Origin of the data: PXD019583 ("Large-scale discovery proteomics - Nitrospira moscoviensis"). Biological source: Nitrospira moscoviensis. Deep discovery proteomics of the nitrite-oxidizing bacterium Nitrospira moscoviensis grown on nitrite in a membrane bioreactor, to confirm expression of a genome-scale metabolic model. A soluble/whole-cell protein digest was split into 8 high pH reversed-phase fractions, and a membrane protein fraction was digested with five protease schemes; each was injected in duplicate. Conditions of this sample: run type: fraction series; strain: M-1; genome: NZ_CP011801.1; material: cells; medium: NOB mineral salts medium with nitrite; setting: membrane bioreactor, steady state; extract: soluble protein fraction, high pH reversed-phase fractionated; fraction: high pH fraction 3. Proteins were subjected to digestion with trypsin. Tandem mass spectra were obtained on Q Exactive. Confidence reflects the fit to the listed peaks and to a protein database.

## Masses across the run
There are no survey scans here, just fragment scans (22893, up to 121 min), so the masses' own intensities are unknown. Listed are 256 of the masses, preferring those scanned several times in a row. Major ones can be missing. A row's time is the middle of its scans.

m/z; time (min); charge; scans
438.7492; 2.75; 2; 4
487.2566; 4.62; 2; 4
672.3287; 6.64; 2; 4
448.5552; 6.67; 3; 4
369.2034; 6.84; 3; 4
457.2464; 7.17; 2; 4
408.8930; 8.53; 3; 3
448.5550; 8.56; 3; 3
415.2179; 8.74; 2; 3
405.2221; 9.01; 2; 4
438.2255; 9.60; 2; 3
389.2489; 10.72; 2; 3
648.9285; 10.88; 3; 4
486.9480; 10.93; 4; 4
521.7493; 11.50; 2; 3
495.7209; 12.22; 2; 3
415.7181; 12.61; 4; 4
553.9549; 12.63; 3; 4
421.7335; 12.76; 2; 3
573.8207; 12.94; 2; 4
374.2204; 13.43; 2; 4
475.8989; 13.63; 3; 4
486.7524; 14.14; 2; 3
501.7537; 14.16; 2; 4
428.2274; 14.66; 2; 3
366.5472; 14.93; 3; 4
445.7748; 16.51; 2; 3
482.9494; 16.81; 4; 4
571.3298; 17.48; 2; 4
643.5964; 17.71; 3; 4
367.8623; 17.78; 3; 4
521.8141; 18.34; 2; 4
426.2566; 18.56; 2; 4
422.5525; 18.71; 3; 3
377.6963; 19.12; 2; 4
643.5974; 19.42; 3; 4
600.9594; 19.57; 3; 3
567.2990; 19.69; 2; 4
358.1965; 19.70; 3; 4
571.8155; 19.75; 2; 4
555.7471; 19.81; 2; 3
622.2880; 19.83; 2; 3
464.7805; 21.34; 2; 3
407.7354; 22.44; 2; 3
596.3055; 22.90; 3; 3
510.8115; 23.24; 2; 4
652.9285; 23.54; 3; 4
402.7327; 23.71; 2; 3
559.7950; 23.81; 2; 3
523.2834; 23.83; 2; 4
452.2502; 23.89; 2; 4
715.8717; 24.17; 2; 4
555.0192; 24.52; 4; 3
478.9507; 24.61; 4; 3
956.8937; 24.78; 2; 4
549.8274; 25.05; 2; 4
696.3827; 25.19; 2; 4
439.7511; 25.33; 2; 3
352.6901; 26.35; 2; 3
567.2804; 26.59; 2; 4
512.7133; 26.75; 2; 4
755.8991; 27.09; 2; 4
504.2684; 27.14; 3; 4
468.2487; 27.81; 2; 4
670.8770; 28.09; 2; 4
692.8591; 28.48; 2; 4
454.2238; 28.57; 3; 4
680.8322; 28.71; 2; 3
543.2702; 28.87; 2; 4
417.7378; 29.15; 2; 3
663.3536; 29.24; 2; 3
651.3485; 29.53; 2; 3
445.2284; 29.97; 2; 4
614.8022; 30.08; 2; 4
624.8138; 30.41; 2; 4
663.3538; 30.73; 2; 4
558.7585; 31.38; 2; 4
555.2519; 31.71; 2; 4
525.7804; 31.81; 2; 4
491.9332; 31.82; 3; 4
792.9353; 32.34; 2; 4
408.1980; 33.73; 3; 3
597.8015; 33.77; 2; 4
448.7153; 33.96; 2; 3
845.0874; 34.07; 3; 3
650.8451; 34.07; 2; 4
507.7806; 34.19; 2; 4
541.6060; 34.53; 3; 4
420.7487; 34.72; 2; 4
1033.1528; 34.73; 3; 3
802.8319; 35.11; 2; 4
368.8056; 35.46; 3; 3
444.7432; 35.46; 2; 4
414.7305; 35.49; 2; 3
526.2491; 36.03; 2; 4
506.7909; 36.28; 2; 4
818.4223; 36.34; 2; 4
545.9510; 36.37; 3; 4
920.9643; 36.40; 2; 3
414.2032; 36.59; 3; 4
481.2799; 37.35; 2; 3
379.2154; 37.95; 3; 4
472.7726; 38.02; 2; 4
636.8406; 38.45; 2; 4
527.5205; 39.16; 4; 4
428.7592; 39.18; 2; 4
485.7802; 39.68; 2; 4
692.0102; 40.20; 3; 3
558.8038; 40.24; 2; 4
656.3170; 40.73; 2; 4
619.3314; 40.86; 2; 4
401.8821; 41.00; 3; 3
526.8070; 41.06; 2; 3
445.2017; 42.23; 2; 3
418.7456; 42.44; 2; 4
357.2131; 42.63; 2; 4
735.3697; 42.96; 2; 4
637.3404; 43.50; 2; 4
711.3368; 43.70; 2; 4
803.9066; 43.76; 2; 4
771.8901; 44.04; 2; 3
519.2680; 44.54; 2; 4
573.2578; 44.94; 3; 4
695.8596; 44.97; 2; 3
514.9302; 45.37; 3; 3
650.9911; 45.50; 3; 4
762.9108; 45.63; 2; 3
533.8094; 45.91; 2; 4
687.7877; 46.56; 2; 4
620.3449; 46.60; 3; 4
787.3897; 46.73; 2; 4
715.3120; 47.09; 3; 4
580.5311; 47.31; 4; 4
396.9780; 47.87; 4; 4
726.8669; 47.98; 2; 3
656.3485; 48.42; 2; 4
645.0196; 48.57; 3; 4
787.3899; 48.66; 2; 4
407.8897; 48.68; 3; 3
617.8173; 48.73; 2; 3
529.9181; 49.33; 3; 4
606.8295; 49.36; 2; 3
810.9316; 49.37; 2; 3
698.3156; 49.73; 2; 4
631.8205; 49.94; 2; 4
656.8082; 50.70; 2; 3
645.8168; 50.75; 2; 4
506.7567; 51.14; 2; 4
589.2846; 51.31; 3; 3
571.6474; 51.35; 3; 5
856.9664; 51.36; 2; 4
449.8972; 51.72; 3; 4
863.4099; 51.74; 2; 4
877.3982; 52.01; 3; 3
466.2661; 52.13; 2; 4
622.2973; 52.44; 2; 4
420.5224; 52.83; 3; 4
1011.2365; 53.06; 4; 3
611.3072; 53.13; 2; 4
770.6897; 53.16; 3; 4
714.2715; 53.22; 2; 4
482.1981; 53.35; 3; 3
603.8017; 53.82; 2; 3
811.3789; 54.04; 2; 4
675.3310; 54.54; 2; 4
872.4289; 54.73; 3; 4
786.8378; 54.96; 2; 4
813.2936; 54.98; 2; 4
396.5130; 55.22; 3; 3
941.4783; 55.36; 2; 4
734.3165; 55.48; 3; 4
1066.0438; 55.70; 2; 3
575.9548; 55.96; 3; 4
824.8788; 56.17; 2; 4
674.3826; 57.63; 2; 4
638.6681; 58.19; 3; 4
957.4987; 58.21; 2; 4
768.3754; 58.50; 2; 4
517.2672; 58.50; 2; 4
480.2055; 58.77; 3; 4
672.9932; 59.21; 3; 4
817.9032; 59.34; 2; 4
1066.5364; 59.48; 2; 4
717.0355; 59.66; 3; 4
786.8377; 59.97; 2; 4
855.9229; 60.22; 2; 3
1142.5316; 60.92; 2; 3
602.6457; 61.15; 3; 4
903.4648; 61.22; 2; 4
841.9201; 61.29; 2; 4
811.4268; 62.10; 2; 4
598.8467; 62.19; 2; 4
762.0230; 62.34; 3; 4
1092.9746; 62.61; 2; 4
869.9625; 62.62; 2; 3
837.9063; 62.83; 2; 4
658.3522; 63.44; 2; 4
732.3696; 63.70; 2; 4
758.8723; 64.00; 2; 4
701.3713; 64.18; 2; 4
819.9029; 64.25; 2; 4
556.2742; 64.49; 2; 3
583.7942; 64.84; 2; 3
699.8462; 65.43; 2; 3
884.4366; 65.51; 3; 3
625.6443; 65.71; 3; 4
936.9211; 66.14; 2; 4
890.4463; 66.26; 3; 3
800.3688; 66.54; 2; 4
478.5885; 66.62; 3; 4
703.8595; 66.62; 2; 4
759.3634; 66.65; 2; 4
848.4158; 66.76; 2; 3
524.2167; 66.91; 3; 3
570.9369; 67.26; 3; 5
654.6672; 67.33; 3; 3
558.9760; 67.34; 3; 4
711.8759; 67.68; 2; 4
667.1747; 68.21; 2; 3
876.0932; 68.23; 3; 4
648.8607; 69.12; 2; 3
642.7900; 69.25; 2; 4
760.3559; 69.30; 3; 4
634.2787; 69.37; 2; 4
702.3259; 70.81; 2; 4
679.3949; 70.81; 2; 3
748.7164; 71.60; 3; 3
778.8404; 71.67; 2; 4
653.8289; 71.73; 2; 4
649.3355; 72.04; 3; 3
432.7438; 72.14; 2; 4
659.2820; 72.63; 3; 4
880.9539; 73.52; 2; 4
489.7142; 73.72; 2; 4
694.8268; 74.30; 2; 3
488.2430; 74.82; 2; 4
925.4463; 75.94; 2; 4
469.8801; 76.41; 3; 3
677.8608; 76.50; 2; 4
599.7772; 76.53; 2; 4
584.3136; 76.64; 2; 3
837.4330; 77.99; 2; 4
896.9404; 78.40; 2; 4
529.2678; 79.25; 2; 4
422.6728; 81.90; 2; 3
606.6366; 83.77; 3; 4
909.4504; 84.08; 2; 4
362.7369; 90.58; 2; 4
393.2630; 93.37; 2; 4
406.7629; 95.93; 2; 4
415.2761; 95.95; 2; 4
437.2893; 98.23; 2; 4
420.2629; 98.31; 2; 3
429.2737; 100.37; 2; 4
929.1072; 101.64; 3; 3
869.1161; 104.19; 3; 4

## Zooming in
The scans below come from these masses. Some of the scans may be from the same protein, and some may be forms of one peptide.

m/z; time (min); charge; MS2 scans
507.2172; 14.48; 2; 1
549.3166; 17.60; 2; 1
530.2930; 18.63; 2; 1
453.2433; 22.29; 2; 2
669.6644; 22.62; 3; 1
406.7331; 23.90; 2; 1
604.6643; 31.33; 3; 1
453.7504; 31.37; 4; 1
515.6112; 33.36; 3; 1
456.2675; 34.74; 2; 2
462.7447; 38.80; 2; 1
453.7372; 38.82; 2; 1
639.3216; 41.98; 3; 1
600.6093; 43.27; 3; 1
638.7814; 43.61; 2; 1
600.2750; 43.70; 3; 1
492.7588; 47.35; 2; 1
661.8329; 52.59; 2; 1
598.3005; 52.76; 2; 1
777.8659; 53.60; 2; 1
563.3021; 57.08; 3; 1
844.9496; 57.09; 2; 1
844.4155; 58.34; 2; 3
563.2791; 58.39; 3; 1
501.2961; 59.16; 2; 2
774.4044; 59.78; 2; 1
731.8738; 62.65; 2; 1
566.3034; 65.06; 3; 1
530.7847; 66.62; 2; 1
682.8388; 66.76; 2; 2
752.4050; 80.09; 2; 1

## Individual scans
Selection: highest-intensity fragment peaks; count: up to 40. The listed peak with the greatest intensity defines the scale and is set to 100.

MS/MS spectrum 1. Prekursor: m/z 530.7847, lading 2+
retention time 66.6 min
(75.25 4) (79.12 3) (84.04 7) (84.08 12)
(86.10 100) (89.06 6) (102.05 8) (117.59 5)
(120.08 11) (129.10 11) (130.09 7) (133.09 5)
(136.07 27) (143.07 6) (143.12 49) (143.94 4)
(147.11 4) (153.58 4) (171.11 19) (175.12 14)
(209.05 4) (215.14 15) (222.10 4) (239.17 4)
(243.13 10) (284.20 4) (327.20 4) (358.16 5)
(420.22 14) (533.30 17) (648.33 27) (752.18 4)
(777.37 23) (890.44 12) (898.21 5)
Interpreted peaks:
E-H2O immonium 84.04
L/I immonium 86.10
E immonium 102.05
a2 143.12
b2 171.11
y1 175.12
internal-LT 215.14
internal-LE 243.13
b3 284.20
internal-LED 358.16
y4 420.22
y5 533.30
y6 648.33
y7 777.37
y8 890.44
Best match: GILEDLTGSR
Match probability: 99%
Source protein: Putative Polysaccharide deacetylase (NITMOv2_3411, A0A0K2GFR6)

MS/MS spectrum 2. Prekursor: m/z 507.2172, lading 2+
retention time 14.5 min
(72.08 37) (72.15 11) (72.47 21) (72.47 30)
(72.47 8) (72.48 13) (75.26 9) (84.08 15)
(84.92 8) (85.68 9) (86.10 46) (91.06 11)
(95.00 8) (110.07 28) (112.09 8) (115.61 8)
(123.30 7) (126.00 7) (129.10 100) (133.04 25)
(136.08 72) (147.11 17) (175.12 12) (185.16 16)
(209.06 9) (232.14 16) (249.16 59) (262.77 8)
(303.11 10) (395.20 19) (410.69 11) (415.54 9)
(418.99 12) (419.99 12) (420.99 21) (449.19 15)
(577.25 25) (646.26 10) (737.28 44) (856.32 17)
Interpreted peaks:
L/I immonium 86.10
R-NH3 immonium 112.09
C(cam) immonium 133.04
Y immonium 136.08
y1 175.12
y2 232.14
a2 249.16
y4 449.19
y5 577.25
y6 737.28
Best match: YLC(cam)QGC(cam)GR
Match probability: 99%
Source protein: UvrABC system protein A (uvrA, A0A0K2GG96)

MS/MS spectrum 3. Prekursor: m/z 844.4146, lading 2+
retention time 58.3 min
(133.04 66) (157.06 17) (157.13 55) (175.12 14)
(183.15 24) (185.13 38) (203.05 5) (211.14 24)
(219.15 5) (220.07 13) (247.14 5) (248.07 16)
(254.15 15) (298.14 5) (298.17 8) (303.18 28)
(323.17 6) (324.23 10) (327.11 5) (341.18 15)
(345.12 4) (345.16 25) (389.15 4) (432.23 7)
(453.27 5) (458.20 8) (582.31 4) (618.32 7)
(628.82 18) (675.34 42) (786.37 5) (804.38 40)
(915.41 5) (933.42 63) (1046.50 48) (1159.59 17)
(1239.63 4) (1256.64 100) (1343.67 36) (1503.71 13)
Interpreted peaks:
C(cam) immonium 133.04
a2 157.13
y1 175.12
internal-PL-CO 183.15
b2 185.13
internal-PL 211.14
internal-C(cam)S-CO 220.07
internal-C(cam)S 248.07
internal-SPL 298.17
y3 303.18
internal-PLL 324.23
internal-C(cam)SP-H2O 327.11
internal-C(cam)SP 345.12
b3 345.16
internal-PLLE 453.27
internal-IC(cam)SP 458.20
internal-PLLEE 582.31
y6 618.32
y12++ 628.82
y7 675.34
y8-H2O 786.37
y8 804.38
y9-H2O 915.41
y9 933.42
y10 1046.50
y11 1159.59
y13 1343.67
y14 1503.71
Best match: AIC(cam)SPLLEEGSVEGAR
Match probability: 99%
Source protein: Cell division protein FtsZ (ftsZ, A0A0K2G883)

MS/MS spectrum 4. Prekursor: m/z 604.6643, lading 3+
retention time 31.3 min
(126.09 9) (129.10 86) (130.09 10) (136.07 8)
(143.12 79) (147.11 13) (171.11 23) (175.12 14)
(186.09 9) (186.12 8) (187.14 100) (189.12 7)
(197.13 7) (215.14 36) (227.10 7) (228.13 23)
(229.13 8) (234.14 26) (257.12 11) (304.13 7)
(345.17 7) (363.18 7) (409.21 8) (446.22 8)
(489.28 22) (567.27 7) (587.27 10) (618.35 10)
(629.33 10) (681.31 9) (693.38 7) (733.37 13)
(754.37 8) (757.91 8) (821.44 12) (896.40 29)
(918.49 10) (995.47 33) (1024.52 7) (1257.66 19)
Interpreted peaks:
y1-H2O 129.10
y1-NH3 130.09
a2 143.12
y1 147.11
b2 171.11
internal-GAG 186.09
b3 228.13
y2 234.14
internal-GAGA 257.12
y3-H2O 345.17
y3 363.18
y6 618.35
y12++ 629.33
y13++ 693.38
y7 733.37
y17++ 821.44
y9 918.49
y12 1257.66
Best match: GLGAGAKPEIGKDAALESK
Match probability: 99%
Source protein: Cell division protein FtsZ (ftsZ, A0A0K2G883)

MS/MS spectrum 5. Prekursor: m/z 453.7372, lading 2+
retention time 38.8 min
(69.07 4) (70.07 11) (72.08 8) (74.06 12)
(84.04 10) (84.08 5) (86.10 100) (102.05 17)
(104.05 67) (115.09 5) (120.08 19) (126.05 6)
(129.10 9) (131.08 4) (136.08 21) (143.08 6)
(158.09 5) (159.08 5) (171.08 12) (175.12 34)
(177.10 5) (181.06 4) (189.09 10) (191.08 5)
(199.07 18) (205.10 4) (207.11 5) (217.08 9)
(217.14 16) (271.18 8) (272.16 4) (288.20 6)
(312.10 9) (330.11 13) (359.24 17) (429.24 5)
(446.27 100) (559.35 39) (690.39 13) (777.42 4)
Interpreted peaks:
E-H2O immonium 84.04
L/I immonium 86.10
a1 102.05
M immonium 104.05
internal-SA-CO 131.08
y1-NH3 158.09
internal-SA 159.08
y1 175.12
a2 189.09
b2-H2O 199.07
b2 217.08
y2-NH3 271.18
internal-ISA 272.16
y2 288.20
b3-H2O 330.11
y3 359.24
y4-NH3 429.24
y4 446.27
y5 559.35
y6 690.39
y7 777.42
Best match: ESMISALR
Match probability: 99%
Source protein: Protease HtpX (htpX, A0A0K2G9D3)

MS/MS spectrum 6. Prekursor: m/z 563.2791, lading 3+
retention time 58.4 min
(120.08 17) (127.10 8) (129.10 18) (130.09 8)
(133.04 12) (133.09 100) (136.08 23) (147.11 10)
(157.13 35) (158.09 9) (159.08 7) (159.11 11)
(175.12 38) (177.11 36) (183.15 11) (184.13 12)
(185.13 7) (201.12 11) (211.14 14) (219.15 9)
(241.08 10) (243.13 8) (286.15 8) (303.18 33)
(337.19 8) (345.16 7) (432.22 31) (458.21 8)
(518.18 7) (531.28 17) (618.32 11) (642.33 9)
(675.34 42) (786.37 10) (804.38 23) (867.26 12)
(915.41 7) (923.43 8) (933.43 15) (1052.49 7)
Same neutral mass as scan 3, in a different charge state and at about the same time. Shared peaks include scan 3's b2, b3, y1, y3, y6, y7, y8 and y9.
Interpreted peaks:
C(cam) immonium 133.04
a2 157.13
y1-NH3 158.09
y1 175.12
internal-PL-CO 183.15
b2 185.13
internal-PL 211.14
internal-LE 243.13
y3-NH3 286.15
y3 303.18
b3 345.16
y4 432.22
y9-H2O++ 458.21
y5 531.28
y6 618.32
b6 642.33
y7 675.34
y8-H2O 786.37
y8 804.38
y9-H2O 915.41
y9 933.43
b10-H2O 1052.49
Best match: AIC(cam)SPLLEEGSVEGAR
Match probability: 99%
Source protein: Cell division protein FtsZ (ftsZ, A0A0K2G883)

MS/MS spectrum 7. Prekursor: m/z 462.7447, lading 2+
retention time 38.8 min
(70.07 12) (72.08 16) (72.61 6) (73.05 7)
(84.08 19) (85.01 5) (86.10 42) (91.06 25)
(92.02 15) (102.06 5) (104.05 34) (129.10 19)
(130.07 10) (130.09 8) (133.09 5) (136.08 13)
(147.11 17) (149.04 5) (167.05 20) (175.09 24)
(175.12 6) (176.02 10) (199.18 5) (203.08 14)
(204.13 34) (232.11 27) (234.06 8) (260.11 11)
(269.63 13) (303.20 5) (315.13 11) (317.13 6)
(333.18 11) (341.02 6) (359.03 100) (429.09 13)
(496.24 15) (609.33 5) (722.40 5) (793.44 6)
Interpreted peaks:
K-NH3 immonium 84.08
L/I immonium 86.10
E immonium 102.06
M immonium 104.05
y1-H2O 129.10
y1-NH3 130.09
Y immonium 136.08
y1 147.11
a2 175.09
b2 203.08
y3 333.18
y4 496.24
y5 609.33
y6 722.40
y7 793.44
Best match: MALIYGEK
Match probability: 99%
Source protein: Uncharacterized protein (NITMOv2_3773, A0A0K2GH35)

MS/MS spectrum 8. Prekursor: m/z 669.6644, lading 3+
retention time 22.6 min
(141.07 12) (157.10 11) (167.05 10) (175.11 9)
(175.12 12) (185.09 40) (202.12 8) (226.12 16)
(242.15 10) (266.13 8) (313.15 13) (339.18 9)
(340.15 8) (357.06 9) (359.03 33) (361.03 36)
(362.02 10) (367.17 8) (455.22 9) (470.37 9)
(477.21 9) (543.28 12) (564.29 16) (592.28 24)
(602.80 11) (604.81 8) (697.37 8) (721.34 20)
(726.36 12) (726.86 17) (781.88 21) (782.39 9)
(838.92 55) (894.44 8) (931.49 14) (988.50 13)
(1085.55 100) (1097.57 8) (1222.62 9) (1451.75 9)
Interpreted peaks:
a2 175.11
y1 175.12
b2-H2O 185.09
internal-QP 226.12
internal-GAH 266.13
b3-H2O 313.15
internal-TGAH 367.17
internal-TQPQ 455.22
y10++ 543.28
internal-PQTGAH 592.28
y11-H2O++ 602.80
y6 721.34
y14++ 726.36
y14++ isotope 726.86
y15-NH3++ 781.88
y16++ 838.92
y17-NH3++ 894.44
y8 931.49
y9 988.50
y10 1085.55
y11 1222.62
Best match: TTQPQTGAHPGPISTQTER
Match probability: 90%
Source protein: Uncharacterized protein (NITMOv2_0781, A0A0K2G9D2)

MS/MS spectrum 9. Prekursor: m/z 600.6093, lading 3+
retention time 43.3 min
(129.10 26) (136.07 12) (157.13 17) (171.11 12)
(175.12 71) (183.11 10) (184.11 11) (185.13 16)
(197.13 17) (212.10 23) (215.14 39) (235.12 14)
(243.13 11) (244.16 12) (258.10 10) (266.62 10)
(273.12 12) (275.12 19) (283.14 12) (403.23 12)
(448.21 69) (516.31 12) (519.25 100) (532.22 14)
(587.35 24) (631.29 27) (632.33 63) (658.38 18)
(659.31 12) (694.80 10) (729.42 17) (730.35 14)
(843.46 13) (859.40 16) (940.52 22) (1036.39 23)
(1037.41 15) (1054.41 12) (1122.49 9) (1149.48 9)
Interpreted peaks:
internal-LA-CO 157.13
internal-GL 171.11
y1 175.12
internal-LA 185.13
a2 215.14
internal-PH 235.12
b2 243.13
y2-NH3 273.12
y4 448.21
y5 519.25
y6 632.33
b6-H2O 659.31
y12++ 694.80
b9-H2O 1036.39
b9 1054.41
y10 1122.49
b10-H2O 1149.48
Best match: ELAPHEC(cam)C(cam)GLLAGTDR isolated at M+1
Match probability: 99%
Source protein: MPN domain-containing protein (NITMOv2_2403, A0A0K2GCZ1)

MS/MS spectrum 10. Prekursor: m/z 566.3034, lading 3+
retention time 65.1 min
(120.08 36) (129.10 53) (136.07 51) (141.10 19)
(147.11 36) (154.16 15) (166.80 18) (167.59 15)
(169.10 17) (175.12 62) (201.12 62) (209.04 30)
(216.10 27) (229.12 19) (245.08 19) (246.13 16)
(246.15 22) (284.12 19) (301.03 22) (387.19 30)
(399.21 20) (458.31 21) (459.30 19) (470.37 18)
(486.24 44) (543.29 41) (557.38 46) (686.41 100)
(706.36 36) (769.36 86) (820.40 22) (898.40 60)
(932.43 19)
Interpreted peaks:
internal-PA-CO 141.10
internal-PA 169.10
y1 175.12
internal-EV-CO 201.12
internal-EV 229.12
internal-DE 245.08
y2 246.15
internal-PAD 284.12
b4 399.21
y4 458.31
b5 486.24
y5 557.38
y6 686.41
b8 769.36
b9 898.40
Best match: NRGASPADEIEVVLAR
Match probability: 99%
Source protein: Uncharacterized protein (NITMOv2_2380, A0A0K2GCV9)

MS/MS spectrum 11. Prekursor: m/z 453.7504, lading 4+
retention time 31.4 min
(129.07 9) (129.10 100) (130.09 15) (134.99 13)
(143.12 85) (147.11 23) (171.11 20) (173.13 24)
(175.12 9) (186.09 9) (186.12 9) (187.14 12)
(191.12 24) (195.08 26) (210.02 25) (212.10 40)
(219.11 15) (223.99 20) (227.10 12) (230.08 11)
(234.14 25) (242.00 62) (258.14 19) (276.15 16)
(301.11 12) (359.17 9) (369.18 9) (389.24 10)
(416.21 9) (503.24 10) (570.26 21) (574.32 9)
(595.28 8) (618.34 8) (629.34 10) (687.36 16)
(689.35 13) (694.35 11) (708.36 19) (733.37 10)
Same neutral mass as scan 4, at another charge and at about the same time. Shared peaks include that scan's b2, y1, y2, y6, y7 and y12++.
Interpreted peaks:
y1-H2O 129.10
y1-NH3 130.09
a2 143.12
y1 147.11
b2 171.11
internal-GAG 186.09
y2 234.14
y6 618.34
y12++ 629.34
y7 733.37
Best match: GLGAGAKPEIGKDAALESK
Match probability: 90%
Source protein: Cell division protein FtsZ (ftsZ, A0A0K2G883)

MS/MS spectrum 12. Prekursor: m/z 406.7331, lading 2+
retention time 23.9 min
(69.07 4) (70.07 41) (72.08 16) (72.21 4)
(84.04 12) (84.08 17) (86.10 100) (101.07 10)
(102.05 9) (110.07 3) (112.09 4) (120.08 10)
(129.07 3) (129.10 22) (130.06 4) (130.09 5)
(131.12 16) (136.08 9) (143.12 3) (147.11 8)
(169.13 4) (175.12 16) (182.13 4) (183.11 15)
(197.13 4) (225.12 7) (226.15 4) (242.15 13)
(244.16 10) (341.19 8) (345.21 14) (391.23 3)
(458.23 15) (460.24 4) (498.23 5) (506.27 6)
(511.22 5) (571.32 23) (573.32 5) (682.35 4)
Interpreted peaks:
P immonium 70.07
E-H2O immonium 84.04
L/I immonium 86.10
Q immonium 101.07
E immonium 102.05
R-NH3 immonium 112.09
y1 175.12
b2-NH3 225.12
b2 242.15
y6-H2O++ 341.19
y4 458.23
y5 571.32
y6-NH3 682.35
Best match: IQLGPER
Match probability: 90%
Source protein: Cell division protein FtsZ (ftsZ, A0A0K2G883)

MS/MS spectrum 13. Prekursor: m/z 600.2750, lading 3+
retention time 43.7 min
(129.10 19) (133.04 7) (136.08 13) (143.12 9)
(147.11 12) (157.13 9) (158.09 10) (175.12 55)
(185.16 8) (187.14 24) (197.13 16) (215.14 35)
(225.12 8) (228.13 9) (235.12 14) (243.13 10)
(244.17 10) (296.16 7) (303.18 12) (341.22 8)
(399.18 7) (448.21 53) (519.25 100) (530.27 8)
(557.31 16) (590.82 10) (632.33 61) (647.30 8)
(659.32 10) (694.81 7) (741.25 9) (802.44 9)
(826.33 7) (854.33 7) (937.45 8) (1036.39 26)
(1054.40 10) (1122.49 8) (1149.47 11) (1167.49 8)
Interpreted peaks:
C(cam) immonium 133.04
y1-NH3 158.09
y1 175.12
a2 215.14
b2-H2O 225.12
internal-PH 235.12
b2 243.13
b3-H2O 296.16
y4 448.21
y5 519.25
b5-H2O 530.27
y6 632.33
b6-H2O 659.32
y12++ 694.81
internal-PHEC(cam)C(cam)G 741.25
y8 802.44
b9-H2O 1036.39
b9 1054.40
b10-H2O 1149.47
b10 1167.49
Best match: ELAPHEC(cam)C(cam)GLLAGTDR
Match probability: 99%
Source protein: MPN domain-containing protein (NITMOv2_2403, A0A0K2GCZ1)

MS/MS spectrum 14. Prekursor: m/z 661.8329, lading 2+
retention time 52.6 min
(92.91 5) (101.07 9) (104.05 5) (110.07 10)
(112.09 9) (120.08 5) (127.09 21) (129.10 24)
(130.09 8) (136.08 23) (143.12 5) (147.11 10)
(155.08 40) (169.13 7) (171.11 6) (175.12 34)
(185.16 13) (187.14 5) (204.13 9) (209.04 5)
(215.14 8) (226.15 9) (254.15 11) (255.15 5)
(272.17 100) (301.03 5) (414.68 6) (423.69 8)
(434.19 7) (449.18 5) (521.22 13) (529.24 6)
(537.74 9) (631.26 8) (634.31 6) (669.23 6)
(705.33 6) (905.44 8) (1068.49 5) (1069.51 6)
Interpreted peaks:
a2 127.09
y1-H2O 129.10
y1-NH3 130.09
Y immonium 136.08
y1 147.11
b2 155.08
y2 204.13
a3 226.15
b3 254.15
y4 434.19
y5 521.22
y6 634.31
y7 705.33
y9 905.44
Best match: GPVYSLALSDDGK isolated at M+1
Match probability: 99%
Source protein: Uncharacterized protein (NITMOv2_1067, A0A0K2G969)

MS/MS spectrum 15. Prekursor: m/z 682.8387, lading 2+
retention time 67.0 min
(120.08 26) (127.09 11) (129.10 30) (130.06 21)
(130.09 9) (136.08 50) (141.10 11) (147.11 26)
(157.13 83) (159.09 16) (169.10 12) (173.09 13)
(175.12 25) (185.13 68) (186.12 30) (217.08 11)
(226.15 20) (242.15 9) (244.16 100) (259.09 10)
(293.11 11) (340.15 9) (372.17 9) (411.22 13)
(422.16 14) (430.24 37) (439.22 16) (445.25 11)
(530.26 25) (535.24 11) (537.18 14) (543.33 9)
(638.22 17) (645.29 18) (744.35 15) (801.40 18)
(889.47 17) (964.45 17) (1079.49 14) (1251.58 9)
Interpreted peaks:
y1-H2O 129.10
y1-NH3 130.09
Y immonium 136.08
y1 147.11
a2 157.13
W immonium 159.09
internal-AT 173.09
b2 185.13
internal-TD 217.08
y2-H2O 226.15
y2 244.16
internal-EE 259.09
internal-YE 293.11
internal-EEI 372.17
internal-YEE 422.16
y3 430.24
internal-YEEI 535.24
internal-DYEE 537.18
y4 543.33
y6 801.40
y10 1251.58
Best match: IATDYEEIWPK
Match probability: 99%
Source protein: MPN domain-containing protein (NITMOv2_2403, A0A0K2GCZ1)

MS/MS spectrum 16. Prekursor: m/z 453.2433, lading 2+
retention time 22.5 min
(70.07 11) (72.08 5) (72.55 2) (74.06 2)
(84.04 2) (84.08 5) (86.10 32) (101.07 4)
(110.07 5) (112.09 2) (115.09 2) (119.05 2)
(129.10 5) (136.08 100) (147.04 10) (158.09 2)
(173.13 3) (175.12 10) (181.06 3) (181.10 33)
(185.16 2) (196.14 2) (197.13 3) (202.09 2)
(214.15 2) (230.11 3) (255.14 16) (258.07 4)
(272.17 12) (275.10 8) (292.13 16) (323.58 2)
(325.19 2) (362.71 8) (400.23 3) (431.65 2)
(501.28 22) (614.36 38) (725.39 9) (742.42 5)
Interpreted peaks:
P immonium 70.07
T immonium 74.06
Q-NH3 immonium 84.04
L/I immonium 86.10
Q immonium 101.07
R-NH3 immonium 112.09
Y immonium 136.08
y1-NH3 158.09
y1 175.12
internal-TQ 230.11
y2-NH3 255.14
y2 272.17
b2-NH3 275.10
b2 292.13
y6-H2O++ 362.71
y3 400.23
y4 501.28
y5 614.36
y6-NH3 725.39
y6 742.42
Best match: YQITQPR
Match probability: 99%
Source protein: Protease HtpX (htpX, A0A0K2G9D3)

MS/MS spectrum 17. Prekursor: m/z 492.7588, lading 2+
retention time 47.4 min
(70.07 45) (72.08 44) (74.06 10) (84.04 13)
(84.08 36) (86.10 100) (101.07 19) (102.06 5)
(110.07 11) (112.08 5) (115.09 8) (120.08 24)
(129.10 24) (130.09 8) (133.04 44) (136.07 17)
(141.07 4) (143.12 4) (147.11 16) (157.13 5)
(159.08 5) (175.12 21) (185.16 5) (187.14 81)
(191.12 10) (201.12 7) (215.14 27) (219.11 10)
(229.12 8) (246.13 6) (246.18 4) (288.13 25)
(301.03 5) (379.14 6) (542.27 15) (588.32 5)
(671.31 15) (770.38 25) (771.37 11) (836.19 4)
Interpreted peaks:
V immonium 72.08
a1 74.06
E-H2O immonium 84.04
L/I immonium 86.10
E immonium 102.06
F immonium 120.08
Y immonium 136.07
y1 175.12
a2 187.14
internal-VE-CO 201.12
b2 215.14
internal-VE 229.12
y4 542.27
y5 671.31
y6 770.38
Best match: TLVEYGFR
Match probability: 98%
Source protein: UvrABC system protein B (uvrB, A0A0K2GG86)

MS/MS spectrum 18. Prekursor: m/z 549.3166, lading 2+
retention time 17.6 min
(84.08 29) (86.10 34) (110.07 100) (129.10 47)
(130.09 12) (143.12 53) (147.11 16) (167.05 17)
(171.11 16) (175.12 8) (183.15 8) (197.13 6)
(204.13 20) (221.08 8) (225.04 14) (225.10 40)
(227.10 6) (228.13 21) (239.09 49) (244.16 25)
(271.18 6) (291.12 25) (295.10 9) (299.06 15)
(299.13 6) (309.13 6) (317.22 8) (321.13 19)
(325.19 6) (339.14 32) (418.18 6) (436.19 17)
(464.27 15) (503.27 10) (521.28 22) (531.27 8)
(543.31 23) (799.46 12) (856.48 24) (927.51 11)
Compared with scan 4, this peptide measures about 714.35 Da lighter. Shared peaks include that scan's b2, b3 and y1. Shifted by that mass, divided by the ion's charge: that scan's y9 to 204.13 (y2 here), y12 to 543.31 (y5 here), y17++ to 464.27 (y10++ here).
Interpreted peaks:
K-NH3 immonium 84.08
L/I immonium 86.10
y1-H2O 129.10
y1-NH3 130.09
a2 143.12
y1 147.11
b2 171.11
y2 204.13
b3 228.13
y3 317.22
y10++ 464.27
y5 543.31
y8 799.46
y10 927.51
Best match: GLGAGAKPEIGK
Match probability: 99%
Source protein: Cell division protein FtsZ (ftsZ, A0A0K2G883)

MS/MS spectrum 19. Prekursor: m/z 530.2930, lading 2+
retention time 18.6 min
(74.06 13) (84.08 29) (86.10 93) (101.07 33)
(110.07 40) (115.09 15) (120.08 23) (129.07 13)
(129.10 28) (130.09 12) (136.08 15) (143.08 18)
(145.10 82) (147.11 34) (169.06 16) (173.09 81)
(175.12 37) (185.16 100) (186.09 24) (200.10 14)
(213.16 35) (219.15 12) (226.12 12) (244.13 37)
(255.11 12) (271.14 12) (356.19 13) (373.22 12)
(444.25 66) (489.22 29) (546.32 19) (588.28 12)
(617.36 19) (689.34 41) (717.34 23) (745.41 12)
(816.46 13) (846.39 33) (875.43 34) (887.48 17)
Interpreted peaks:
a1 74.06
K-NH3 immonium 84.08
L/I immonium 86.10
Q immonium 101.07
internal-AA-CO 115.09
y1-H2O 129.10
y1-NH3 130.09
internal-AA 143.08
a2 145.10
y1 147.11
b2 173.09
internal-AQ 200.10
b3-H2O 226.12
b3 244.13
internal-AAQ 271.14
y7++ 373.22
y9++ 444.25
y5 546.32
y6 617.36
y7 745.41
y8 816.46
y9 887.48
Best match: TAAAQAAQSLK
Match probability: 99%
Source protein: Lipoprotein (NITMOv2_3711, A0A0K2GGL1)
Likely interfering peptide: GQSVTVGPC(cam)R, charge 2, m/z 530.76; its peaks: y1 175.12, b2 186.09, y4 489.22, y5 588.28, y6 689.34, y8 875.43

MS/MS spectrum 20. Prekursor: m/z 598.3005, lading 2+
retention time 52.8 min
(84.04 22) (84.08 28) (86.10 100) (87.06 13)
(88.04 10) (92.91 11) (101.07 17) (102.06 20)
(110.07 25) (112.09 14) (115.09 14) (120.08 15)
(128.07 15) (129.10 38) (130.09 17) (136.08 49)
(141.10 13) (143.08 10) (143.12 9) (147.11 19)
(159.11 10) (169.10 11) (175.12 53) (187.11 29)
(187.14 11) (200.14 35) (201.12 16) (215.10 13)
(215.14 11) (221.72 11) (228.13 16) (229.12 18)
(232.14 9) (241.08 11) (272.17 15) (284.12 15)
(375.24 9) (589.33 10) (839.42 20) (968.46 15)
Interpreted peaks:
E-H2O immonium 84.04
L/I immonium 86.10
a1 87.06
D immonium 88.04
E immonium 102.06
R-NH3 immonium 112.09
Y immonium 136.08
y1 175.12
internal-VD-CO 187.11
a2 200.14
internal-VT 201.12
internal-VD 215.10
b2 228.13
y3 375.24
y5 589.33
y7 839.42
y8 968.46
Best match: NLESYVDVTR
Match probability: 98%
Source protein: Adenosylcobinamide amidohydrolase (NITMOv2_1606, A0A0K2GAR0)

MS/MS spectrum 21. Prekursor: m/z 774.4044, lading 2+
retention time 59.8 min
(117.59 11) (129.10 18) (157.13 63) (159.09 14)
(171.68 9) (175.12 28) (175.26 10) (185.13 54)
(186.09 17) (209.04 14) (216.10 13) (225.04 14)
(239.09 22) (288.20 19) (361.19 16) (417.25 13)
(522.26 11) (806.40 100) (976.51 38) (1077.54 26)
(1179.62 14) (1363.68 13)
Interpreted peaks:
a2 157.13
y1 175.12
b2 185.13
internal-AN 186.09
internal-NT 216.10
y2 288.20
y3 417.25
y6 806.40
y8 976.51
y9 1077.54
y12 1363.68
Best match: AIANTTGIPYEELR
Match probability: 99%
Source protein: Putative Lytic murein transglycosylase (NITMOv2_3778, A0A0K2GH38)

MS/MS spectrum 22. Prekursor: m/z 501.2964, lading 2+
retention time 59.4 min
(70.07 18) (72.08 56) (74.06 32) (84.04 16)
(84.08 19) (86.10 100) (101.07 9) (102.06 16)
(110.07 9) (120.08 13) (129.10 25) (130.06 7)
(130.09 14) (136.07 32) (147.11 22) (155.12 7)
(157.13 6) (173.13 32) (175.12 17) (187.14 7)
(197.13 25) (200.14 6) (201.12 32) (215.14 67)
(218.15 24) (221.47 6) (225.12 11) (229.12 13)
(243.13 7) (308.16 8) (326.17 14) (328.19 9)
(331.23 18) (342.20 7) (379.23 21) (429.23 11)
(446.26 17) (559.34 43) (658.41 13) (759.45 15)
Interpreted peaks:
V immonium 72.08
T immonium 74.06
E-H2O immonium 84.04
K-NH3 immonium 84.08
L/I immonium 86.10
a1 102.06
y1-H2O 129.10
y1-NH3 130.09
y1 147.11
y2-H2O 200.14
y2-NH3 201.12
a2 215.14
y2 218.15
b2-H2O 225.12
internal-LD 229.12
b2 243.13
b3-H2O 326.17
internal-VLD 328.19
y3 331.23
internal-LDI 342.20
y4-NH3 429.23
y4 446.26
y5 559.34
y6 658.41
y7 759.45
Best match: ELTVLDIAK
Match probability: 99%
Source protein: UDP-glucuronate decarboxylase (Uxs, A0A0K2GFL2)

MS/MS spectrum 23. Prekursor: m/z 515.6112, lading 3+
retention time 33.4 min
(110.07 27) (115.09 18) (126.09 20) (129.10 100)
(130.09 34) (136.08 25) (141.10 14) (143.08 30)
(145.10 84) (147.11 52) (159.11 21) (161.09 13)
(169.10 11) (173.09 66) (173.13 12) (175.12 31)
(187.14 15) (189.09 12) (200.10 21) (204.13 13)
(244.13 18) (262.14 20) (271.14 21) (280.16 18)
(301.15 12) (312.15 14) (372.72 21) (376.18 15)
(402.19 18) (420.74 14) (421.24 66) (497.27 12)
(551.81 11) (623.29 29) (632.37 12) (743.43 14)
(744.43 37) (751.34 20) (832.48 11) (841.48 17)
Relative to scan 19, the neutral mass is about 485.24 Da heavier. Recurring here: scan 19's b2, b3 and y1.
Interpreted peaks:
y1-H2O 129.10
y1-NH3 130.09
a2 145.10
y1 147.11
b2 173.09
b3 244.13
y2 262.14
internal-AAQ 271.14
y10++ 551.81
y7 832.48
Best match: TAAAQAAQSLKIEDK
Match probability: 99%
Source protein: Lipoprotein (NITMOv2_3711, A0A0K2GGL1)

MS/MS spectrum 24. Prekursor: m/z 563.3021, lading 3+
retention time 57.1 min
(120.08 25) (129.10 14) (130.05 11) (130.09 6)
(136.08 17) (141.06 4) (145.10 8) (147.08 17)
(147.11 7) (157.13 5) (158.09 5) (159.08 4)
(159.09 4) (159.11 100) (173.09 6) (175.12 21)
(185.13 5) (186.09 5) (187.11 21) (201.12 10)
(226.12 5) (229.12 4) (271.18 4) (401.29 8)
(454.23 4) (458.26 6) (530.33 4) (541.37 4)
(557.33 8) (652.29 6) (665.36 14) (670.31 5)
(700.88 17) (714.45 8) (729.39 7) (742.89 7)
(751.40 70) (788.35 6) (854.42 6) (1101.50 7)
Interpreted peaks:
internal-TA-CO 145.10
internal-AL-CO 157.13
y1-NH3 158.09
a2 159.11
internal-TA 173.09
y1 175.12
internal-AL 185.13
internal-AN 186.09
b2 187.11
internal-VT 201.12
y2-NH3 271.18
y3 401.29
y4 530.33
y11++ 665.36
y12++ 700.88
y6 714.45
y13-NH3++ 742.89
y13++ 751.40
Best match: SVTANTREDALELLR
Match probability: 99%
Source protein: alcohol dehydrogenase (adh, A0A0K2GJZ1)

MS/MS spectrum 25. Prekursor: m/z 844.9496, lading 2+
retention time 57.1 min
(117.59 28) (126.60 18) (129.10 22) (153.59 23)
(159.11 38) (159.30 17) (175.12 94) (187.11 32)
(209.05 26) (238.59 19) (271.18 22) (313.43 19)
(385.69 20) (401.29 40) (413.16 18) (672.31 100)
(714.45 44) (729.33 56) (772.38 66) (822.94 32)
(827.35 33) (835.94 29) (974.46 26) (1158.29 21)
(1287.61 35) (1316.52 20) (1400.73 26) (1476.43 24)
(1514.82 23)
Interpreted peaks:
a2 159.11
y1 175.12
b2 187.11
y2-NH3 271.18
y3 401.29
y6 714.45
precursor-NH3++ 835.94
b9 974.46
b12 1287.61
b13 1400.73
Best match: SVTANTREDALELLR isolated at M+1
Match probability: 85%
Source protein: alcohol dehydrogenase (adh, A0A0K2GJZ1)

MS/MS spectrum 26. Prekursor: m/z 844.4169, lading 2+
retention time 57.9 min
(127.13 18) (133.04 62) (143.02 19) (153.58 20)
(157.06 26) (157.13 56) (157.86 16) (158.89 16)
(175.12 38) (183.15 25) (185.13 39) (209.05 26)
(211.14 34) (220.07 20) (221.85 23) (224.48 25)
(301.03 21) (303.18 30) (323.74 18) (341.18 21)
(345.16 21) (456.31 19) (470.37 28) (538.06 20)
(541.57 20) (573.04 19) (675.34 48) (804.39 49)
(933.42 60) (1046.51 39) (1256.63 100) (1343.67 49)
The same neutral mass as scan 6, in a different charge state and at about the same time. Shared peaks include scan 6's b2, b3, y1, y3, y7, y8 and y9.
Interpreted peaks:
C(cam) immonium 133.04
a2 157.13
y1 175.12
internal-PL-CO 183.15
b2 185.13
internal-PL 211.14
y3 303.18
b3 345.16
y7 675.34
y8 804.39
y9 933.42
y10 1046.51
b12 1256.63
y13 1343.67
Best match: AIC(cam)SPLLEEGSVEGAR
Match probability: 99%
Source protein: Cell division protein FtsZ (ftsZ, A0A0K2G883)

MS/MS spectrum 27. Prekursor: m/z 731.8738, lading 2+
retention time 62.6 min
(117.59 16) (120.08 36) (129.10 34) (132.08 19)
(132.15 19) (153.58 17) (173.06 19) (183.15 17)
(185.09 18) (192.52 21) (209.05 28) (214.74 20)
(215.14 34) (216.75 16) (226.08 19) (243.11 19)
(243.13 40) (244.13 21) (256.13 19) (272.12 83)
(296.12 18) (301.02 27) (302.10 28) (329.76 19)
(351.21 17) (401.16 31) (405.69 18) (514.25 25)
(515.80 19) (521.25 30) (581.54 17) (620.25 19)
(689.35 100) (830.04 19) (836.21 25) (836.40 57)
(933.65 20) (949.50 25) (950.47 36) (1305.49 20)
Interpreted peaks:
F immonium 120.08
y1-H2O 129.10
b2 173.06
a3 244.13
internal-PAS 256.13
b3 272.12
b5 514.25
y5 521.25
y7 689.35
y9 949.50
Best match: GDVIEIFPASSEAK
Match probability: 90%
Source protein: UvrABC system protein B (uvrB, A0A0K2GG86)

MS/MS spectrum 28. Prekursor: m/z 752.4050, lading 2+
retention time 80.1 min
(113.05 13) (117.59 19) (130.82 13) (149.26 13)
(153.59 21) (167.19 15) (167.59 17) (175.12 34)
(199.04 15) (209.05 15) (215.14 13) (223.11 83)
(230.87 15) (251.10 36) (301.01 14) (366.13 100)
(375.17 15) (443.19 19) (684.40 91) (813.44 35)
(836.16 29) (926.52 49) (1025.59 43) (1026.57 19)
Interpreted peaks:
y1 175.12
a2 223.11
b2 251.10
b3 366.13
y6 684.40
y7 813.44
y8 926.52
y9 1025.59
Best match: SYDIVIEPGLLER
Match probability: 99%
Source protein: 3-dehydroquinate synthase (aroB, A0A0K2G9M9)

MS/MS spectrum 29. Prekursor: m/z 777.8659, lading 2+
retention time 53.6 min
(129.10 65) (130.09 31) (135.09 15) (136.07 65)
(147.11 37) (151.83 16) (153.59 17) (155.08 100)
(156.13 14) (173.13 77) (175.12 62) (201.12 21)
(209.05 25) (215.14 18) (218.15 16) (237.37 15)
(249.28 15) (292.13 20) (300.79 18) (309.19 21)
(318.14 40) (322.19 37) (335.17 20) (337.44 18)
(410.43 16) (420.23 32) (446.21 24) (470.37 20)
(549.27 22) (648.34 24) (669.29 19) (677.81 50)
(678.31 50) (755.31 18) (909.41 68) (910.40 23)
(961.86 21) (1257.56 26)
Interpreted peaks:
y1-H2O 129.10
y1-NH3 130.09
Y immonium 136.07
y1 147.11
internal-PG 155.08
a2 173.13
b2 201.12
internal-YQ 292.13
internal-PGY 318.14
y3 420.23
y7-H2O++ 446.21
y4 549.27
y5 648.34
y11-NH3++ 669.29
y11++ 677.81
y11++ isotope 678.31
y7 909.41
y10 1257.56
Best match: SLPGYQTC(cam)VEC(cam)LK
Match probability: 99%
Source protein: Uncharacterized protein (NITMOv2_0781, A0A0K2G9D2)

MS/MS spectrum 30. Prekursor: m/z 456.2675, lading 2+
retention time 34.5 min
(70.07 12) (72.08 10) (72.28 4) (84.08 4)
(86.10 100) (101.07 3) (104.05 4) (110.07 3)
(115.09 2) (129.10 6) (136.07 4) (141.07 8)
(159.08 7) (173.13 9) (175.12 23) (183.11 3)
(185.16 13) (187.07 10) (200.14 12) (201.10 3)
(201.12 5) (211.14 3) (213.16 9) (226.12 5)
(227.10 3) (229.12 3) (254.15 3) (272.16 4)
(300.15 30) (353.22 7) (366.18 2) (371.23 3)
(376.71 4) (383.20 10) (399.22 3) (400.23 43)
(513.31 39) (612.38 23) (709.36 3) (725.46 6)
Interpreted peaks:
P immonium 70.07
V immonium 72.08
L/I immonium 86.10
Q immonium 101.07
a2 159.08
y1 175.12
internal-LV-CO 185.16
b2 187.07
internal-DL-CO 201.12
internal-IP 211.14
internal-LV 213.16
internal-PQ 226.12
internal-DL 229.12
a3 272.16
b3 300.15
a4 371.23
y3-NH3 383.20
b4 399.22
y3 400.23
y4 513.31
y5 612.38
y6 725.46
Best match: ADLVIPQR
Match probability: 99%
Source protein: MPN domain-containing protein (NITMOv2_2403, A0A0K2GCZ1)

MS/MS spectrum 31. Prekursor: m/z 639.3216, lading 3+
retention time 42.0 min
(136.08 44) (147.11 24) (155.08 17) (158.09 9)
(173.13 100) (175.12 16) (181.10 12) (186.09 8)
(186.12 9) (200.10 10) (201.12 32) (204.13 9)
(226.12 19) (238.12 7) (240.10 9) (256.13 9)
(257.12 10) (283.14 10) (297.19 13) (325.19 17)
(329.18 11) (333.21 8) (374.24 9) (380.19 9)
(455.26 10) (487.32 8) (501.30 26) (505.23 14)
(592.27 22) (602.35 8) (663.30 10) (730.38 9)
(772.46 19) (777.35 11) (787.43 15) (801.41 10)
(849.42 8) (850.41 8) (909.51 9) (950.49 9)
Interpreted peaks:
Y immonium 136.08
y1 147.11
a2 173.13
internal-QA 200.10
b2 201.12
internal-PAS-H2O 238.12
internal-PAS 256.13
b3 329.18
y3 333.21
y9++ 455.26
y5 501.30
y6 602.35
y8 772.46
y9 909.51
Best match: SIQAAYNEEHGITPASVK isolated at M+1
Match probability: 90%
Source protein: UvrABC system protein B (uvrB, A0A0K2GG86)

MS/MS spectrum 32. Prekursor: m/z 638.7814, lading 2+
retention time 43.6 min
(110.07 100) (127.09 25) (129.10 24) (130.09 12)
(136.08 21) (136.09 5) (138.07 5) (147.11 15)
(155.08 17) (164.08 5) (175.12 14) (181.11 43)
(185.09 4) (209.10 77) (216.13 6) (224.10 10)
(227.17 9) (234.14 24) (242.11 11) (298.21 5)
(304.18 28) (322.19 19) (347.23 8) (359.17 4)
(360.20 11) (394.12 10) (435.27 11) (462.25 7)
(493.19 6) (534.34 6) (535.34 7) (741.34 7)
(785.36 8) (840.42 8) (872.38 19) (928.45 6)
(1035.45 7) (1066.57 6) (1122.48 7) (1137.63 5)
Interpreted peaks:
a2 127.09
Y immonium 136.08
b2 155.08
y1 175.12
b3-H2O 224.10
b3 242.11
y3 360.20
y6 785.36
y7 872.38
y8 1035.45
y9 1122.48
Best match: GPSYSFYDNAR
Match probability: 99%
Source protein: Exported protein (NITMOv2_4522, A0A0K2GIX9)
Likely interfering peptide: HALIVYDDLSK, charge 2, m/z 637.34; its peaks: y1 147.11, b2 209.10, y2 234.14, b3 322.19, y3 347.23, b4 435.27, y4 462.25, b5 534.34

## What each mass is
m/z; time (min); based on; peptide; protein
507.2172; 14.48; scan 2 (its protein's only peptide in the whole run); YLC(cam)QGC(cam)GR; uvrA (rests on one peptide)
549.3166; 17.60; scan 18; GLGAGAKPEIGK; ftsZ
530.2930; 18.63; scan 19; TAAAQAAQSLK; Lipoprotein (A0A0K2GGL1)
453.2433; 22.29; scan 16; YQITQPR; htpX
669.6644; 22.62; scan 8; TTQPQTGAHPGPISTQTER; Uncharacterized protein (A0A0K2G9D2)
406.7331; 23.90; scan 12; IQLGPER; ftsZ
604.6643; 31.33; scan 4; GLGAGAKPEIGKDAALESK; ftsZ
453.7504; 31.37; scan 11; GLGAGAKPEIGKDAALESK; ftsZ
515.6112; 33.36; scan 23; TAAAQAAQSLKIEDK; Lipoprotein (A0A0K2GGL1)
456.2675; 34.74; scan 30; ADLVIPQR; MPN domain-containing protein (A0A0K2GCZ1)
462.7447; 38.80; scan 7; MALIYGEK; Uncharacterized protein (A0A0K2GH35)
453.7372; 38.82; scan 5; ESMISALR; htpX
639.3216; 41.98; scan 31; SIQAAYNEEHGITPASVK isolated at M+1; uvrB
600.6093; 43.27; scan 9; ELAPHEC(cam)C(cam)GLLAGTDR isolated at M+1; MPN domain-containing protein (A0A0K2GCZ1)
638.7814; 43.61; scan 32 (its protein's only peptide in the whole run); GPSYSFYDNAR; Exported protein (A0A0K2GIX9) (rests on one peptide)
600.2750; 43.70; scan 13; ELAPHEC(cam)C(cam)GLLAGTDR; MPN domain-containing protein (A0A0K2GCZ1)
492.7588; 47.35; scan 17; TLVEYGFR; uvrB
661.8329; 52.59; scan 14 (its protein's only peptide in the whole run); GPVYSLALSDDGK isolated at M+1; Uncharacterized protein (A0A0K2G969) (rests on one peptide)
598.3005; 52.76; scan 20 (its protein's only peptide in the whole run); NLESYVDVTR; Adenosylcobinamide amidohydrolase (A0A0K2GAR0) (rests on one peptide)
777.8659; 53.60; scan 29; SLPGYQTC(cam)VEC(cam)LK; Uncharacterized protein (A0A0K2G9D2)
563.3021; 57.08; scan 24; SVTANTREDALELLR; adh
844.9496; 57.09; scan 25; SVTANTREDALELLR isolated at M+1; adh
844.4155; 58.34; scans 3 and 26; AIC(cam)SPLLEEGSVEGAR; ftsZ
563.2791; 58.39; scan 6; AIC(cam)SPLLEEGSVEGAR; ftsZ
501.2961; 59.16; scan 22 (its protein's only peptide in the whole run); ELTVLDIAK; Uxs (rests on one peptide)
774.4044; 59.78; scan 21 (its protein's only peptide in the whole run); AIANTTGIPYEELR; Putative Lytic murein transglycosylase (A0A0K2GH38) (rests on one peptide)
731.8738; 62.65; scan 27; GDVIEIFPASSEAK; uvrB
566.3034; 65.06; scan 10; NRGASPADEIEVVLAR; Uncharacterized protein (A0A0K2GCV9)
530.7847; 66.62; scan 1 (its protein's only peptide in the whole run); GILEDLTGSR; Putative Polysaccharide deacetylase (A0A0K2GFR6) (rests on one peptide)
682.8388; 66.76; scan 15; IATDYEEIWPK; MPN domain-containing protein (A0A0K2GCZ1)
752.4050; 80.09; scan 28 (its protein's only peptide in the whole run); SYDIVIEPGLLER; aroB (rests on one peptide)

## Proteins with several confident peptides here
- Scans 3, 4, 6, 11, 12, 18 and 26: 4 peptides of Cell division protein FtsZ (ftsZ, A0A0K2G883). These scans cover residues 59-65, 68-86 and 244-259 of its 399 residues.
- Scans 5 and 16: 2 peptides of Protease HtpX (htpX, A0A0K2G9D3). These scans cover residues 74-80 and 233-240 of its 292 residues.
- Scans 8 and 29: 2 peptides of Uncharacterized protein (NITMOv2_0781, A0A0K2G9D2). These scans cover residues 2-20 and 79-91 of its 470 residues.
- Scans 9, 13, 15 and 30: 3 peptides of MPN domain-containing protein (NITMOv2_2403, A0A0K2GCZ1). These scans cover residues 2-9, 20-35 and 121-131 of its 169 residues.
- Scans 17, 27 and 31: 3 peptides of UvrABC system protein B (uvrB, A0A0K2GG86). These scans cover residues 196-209, 359-366 and 572-589 of its 665 residues.
- Scans 19 and 23: 2 peptides of Lipoprotein (NITMOv2_3711, A0A0K2GGL1). These scans cover residues 118-132 of its 252 residues.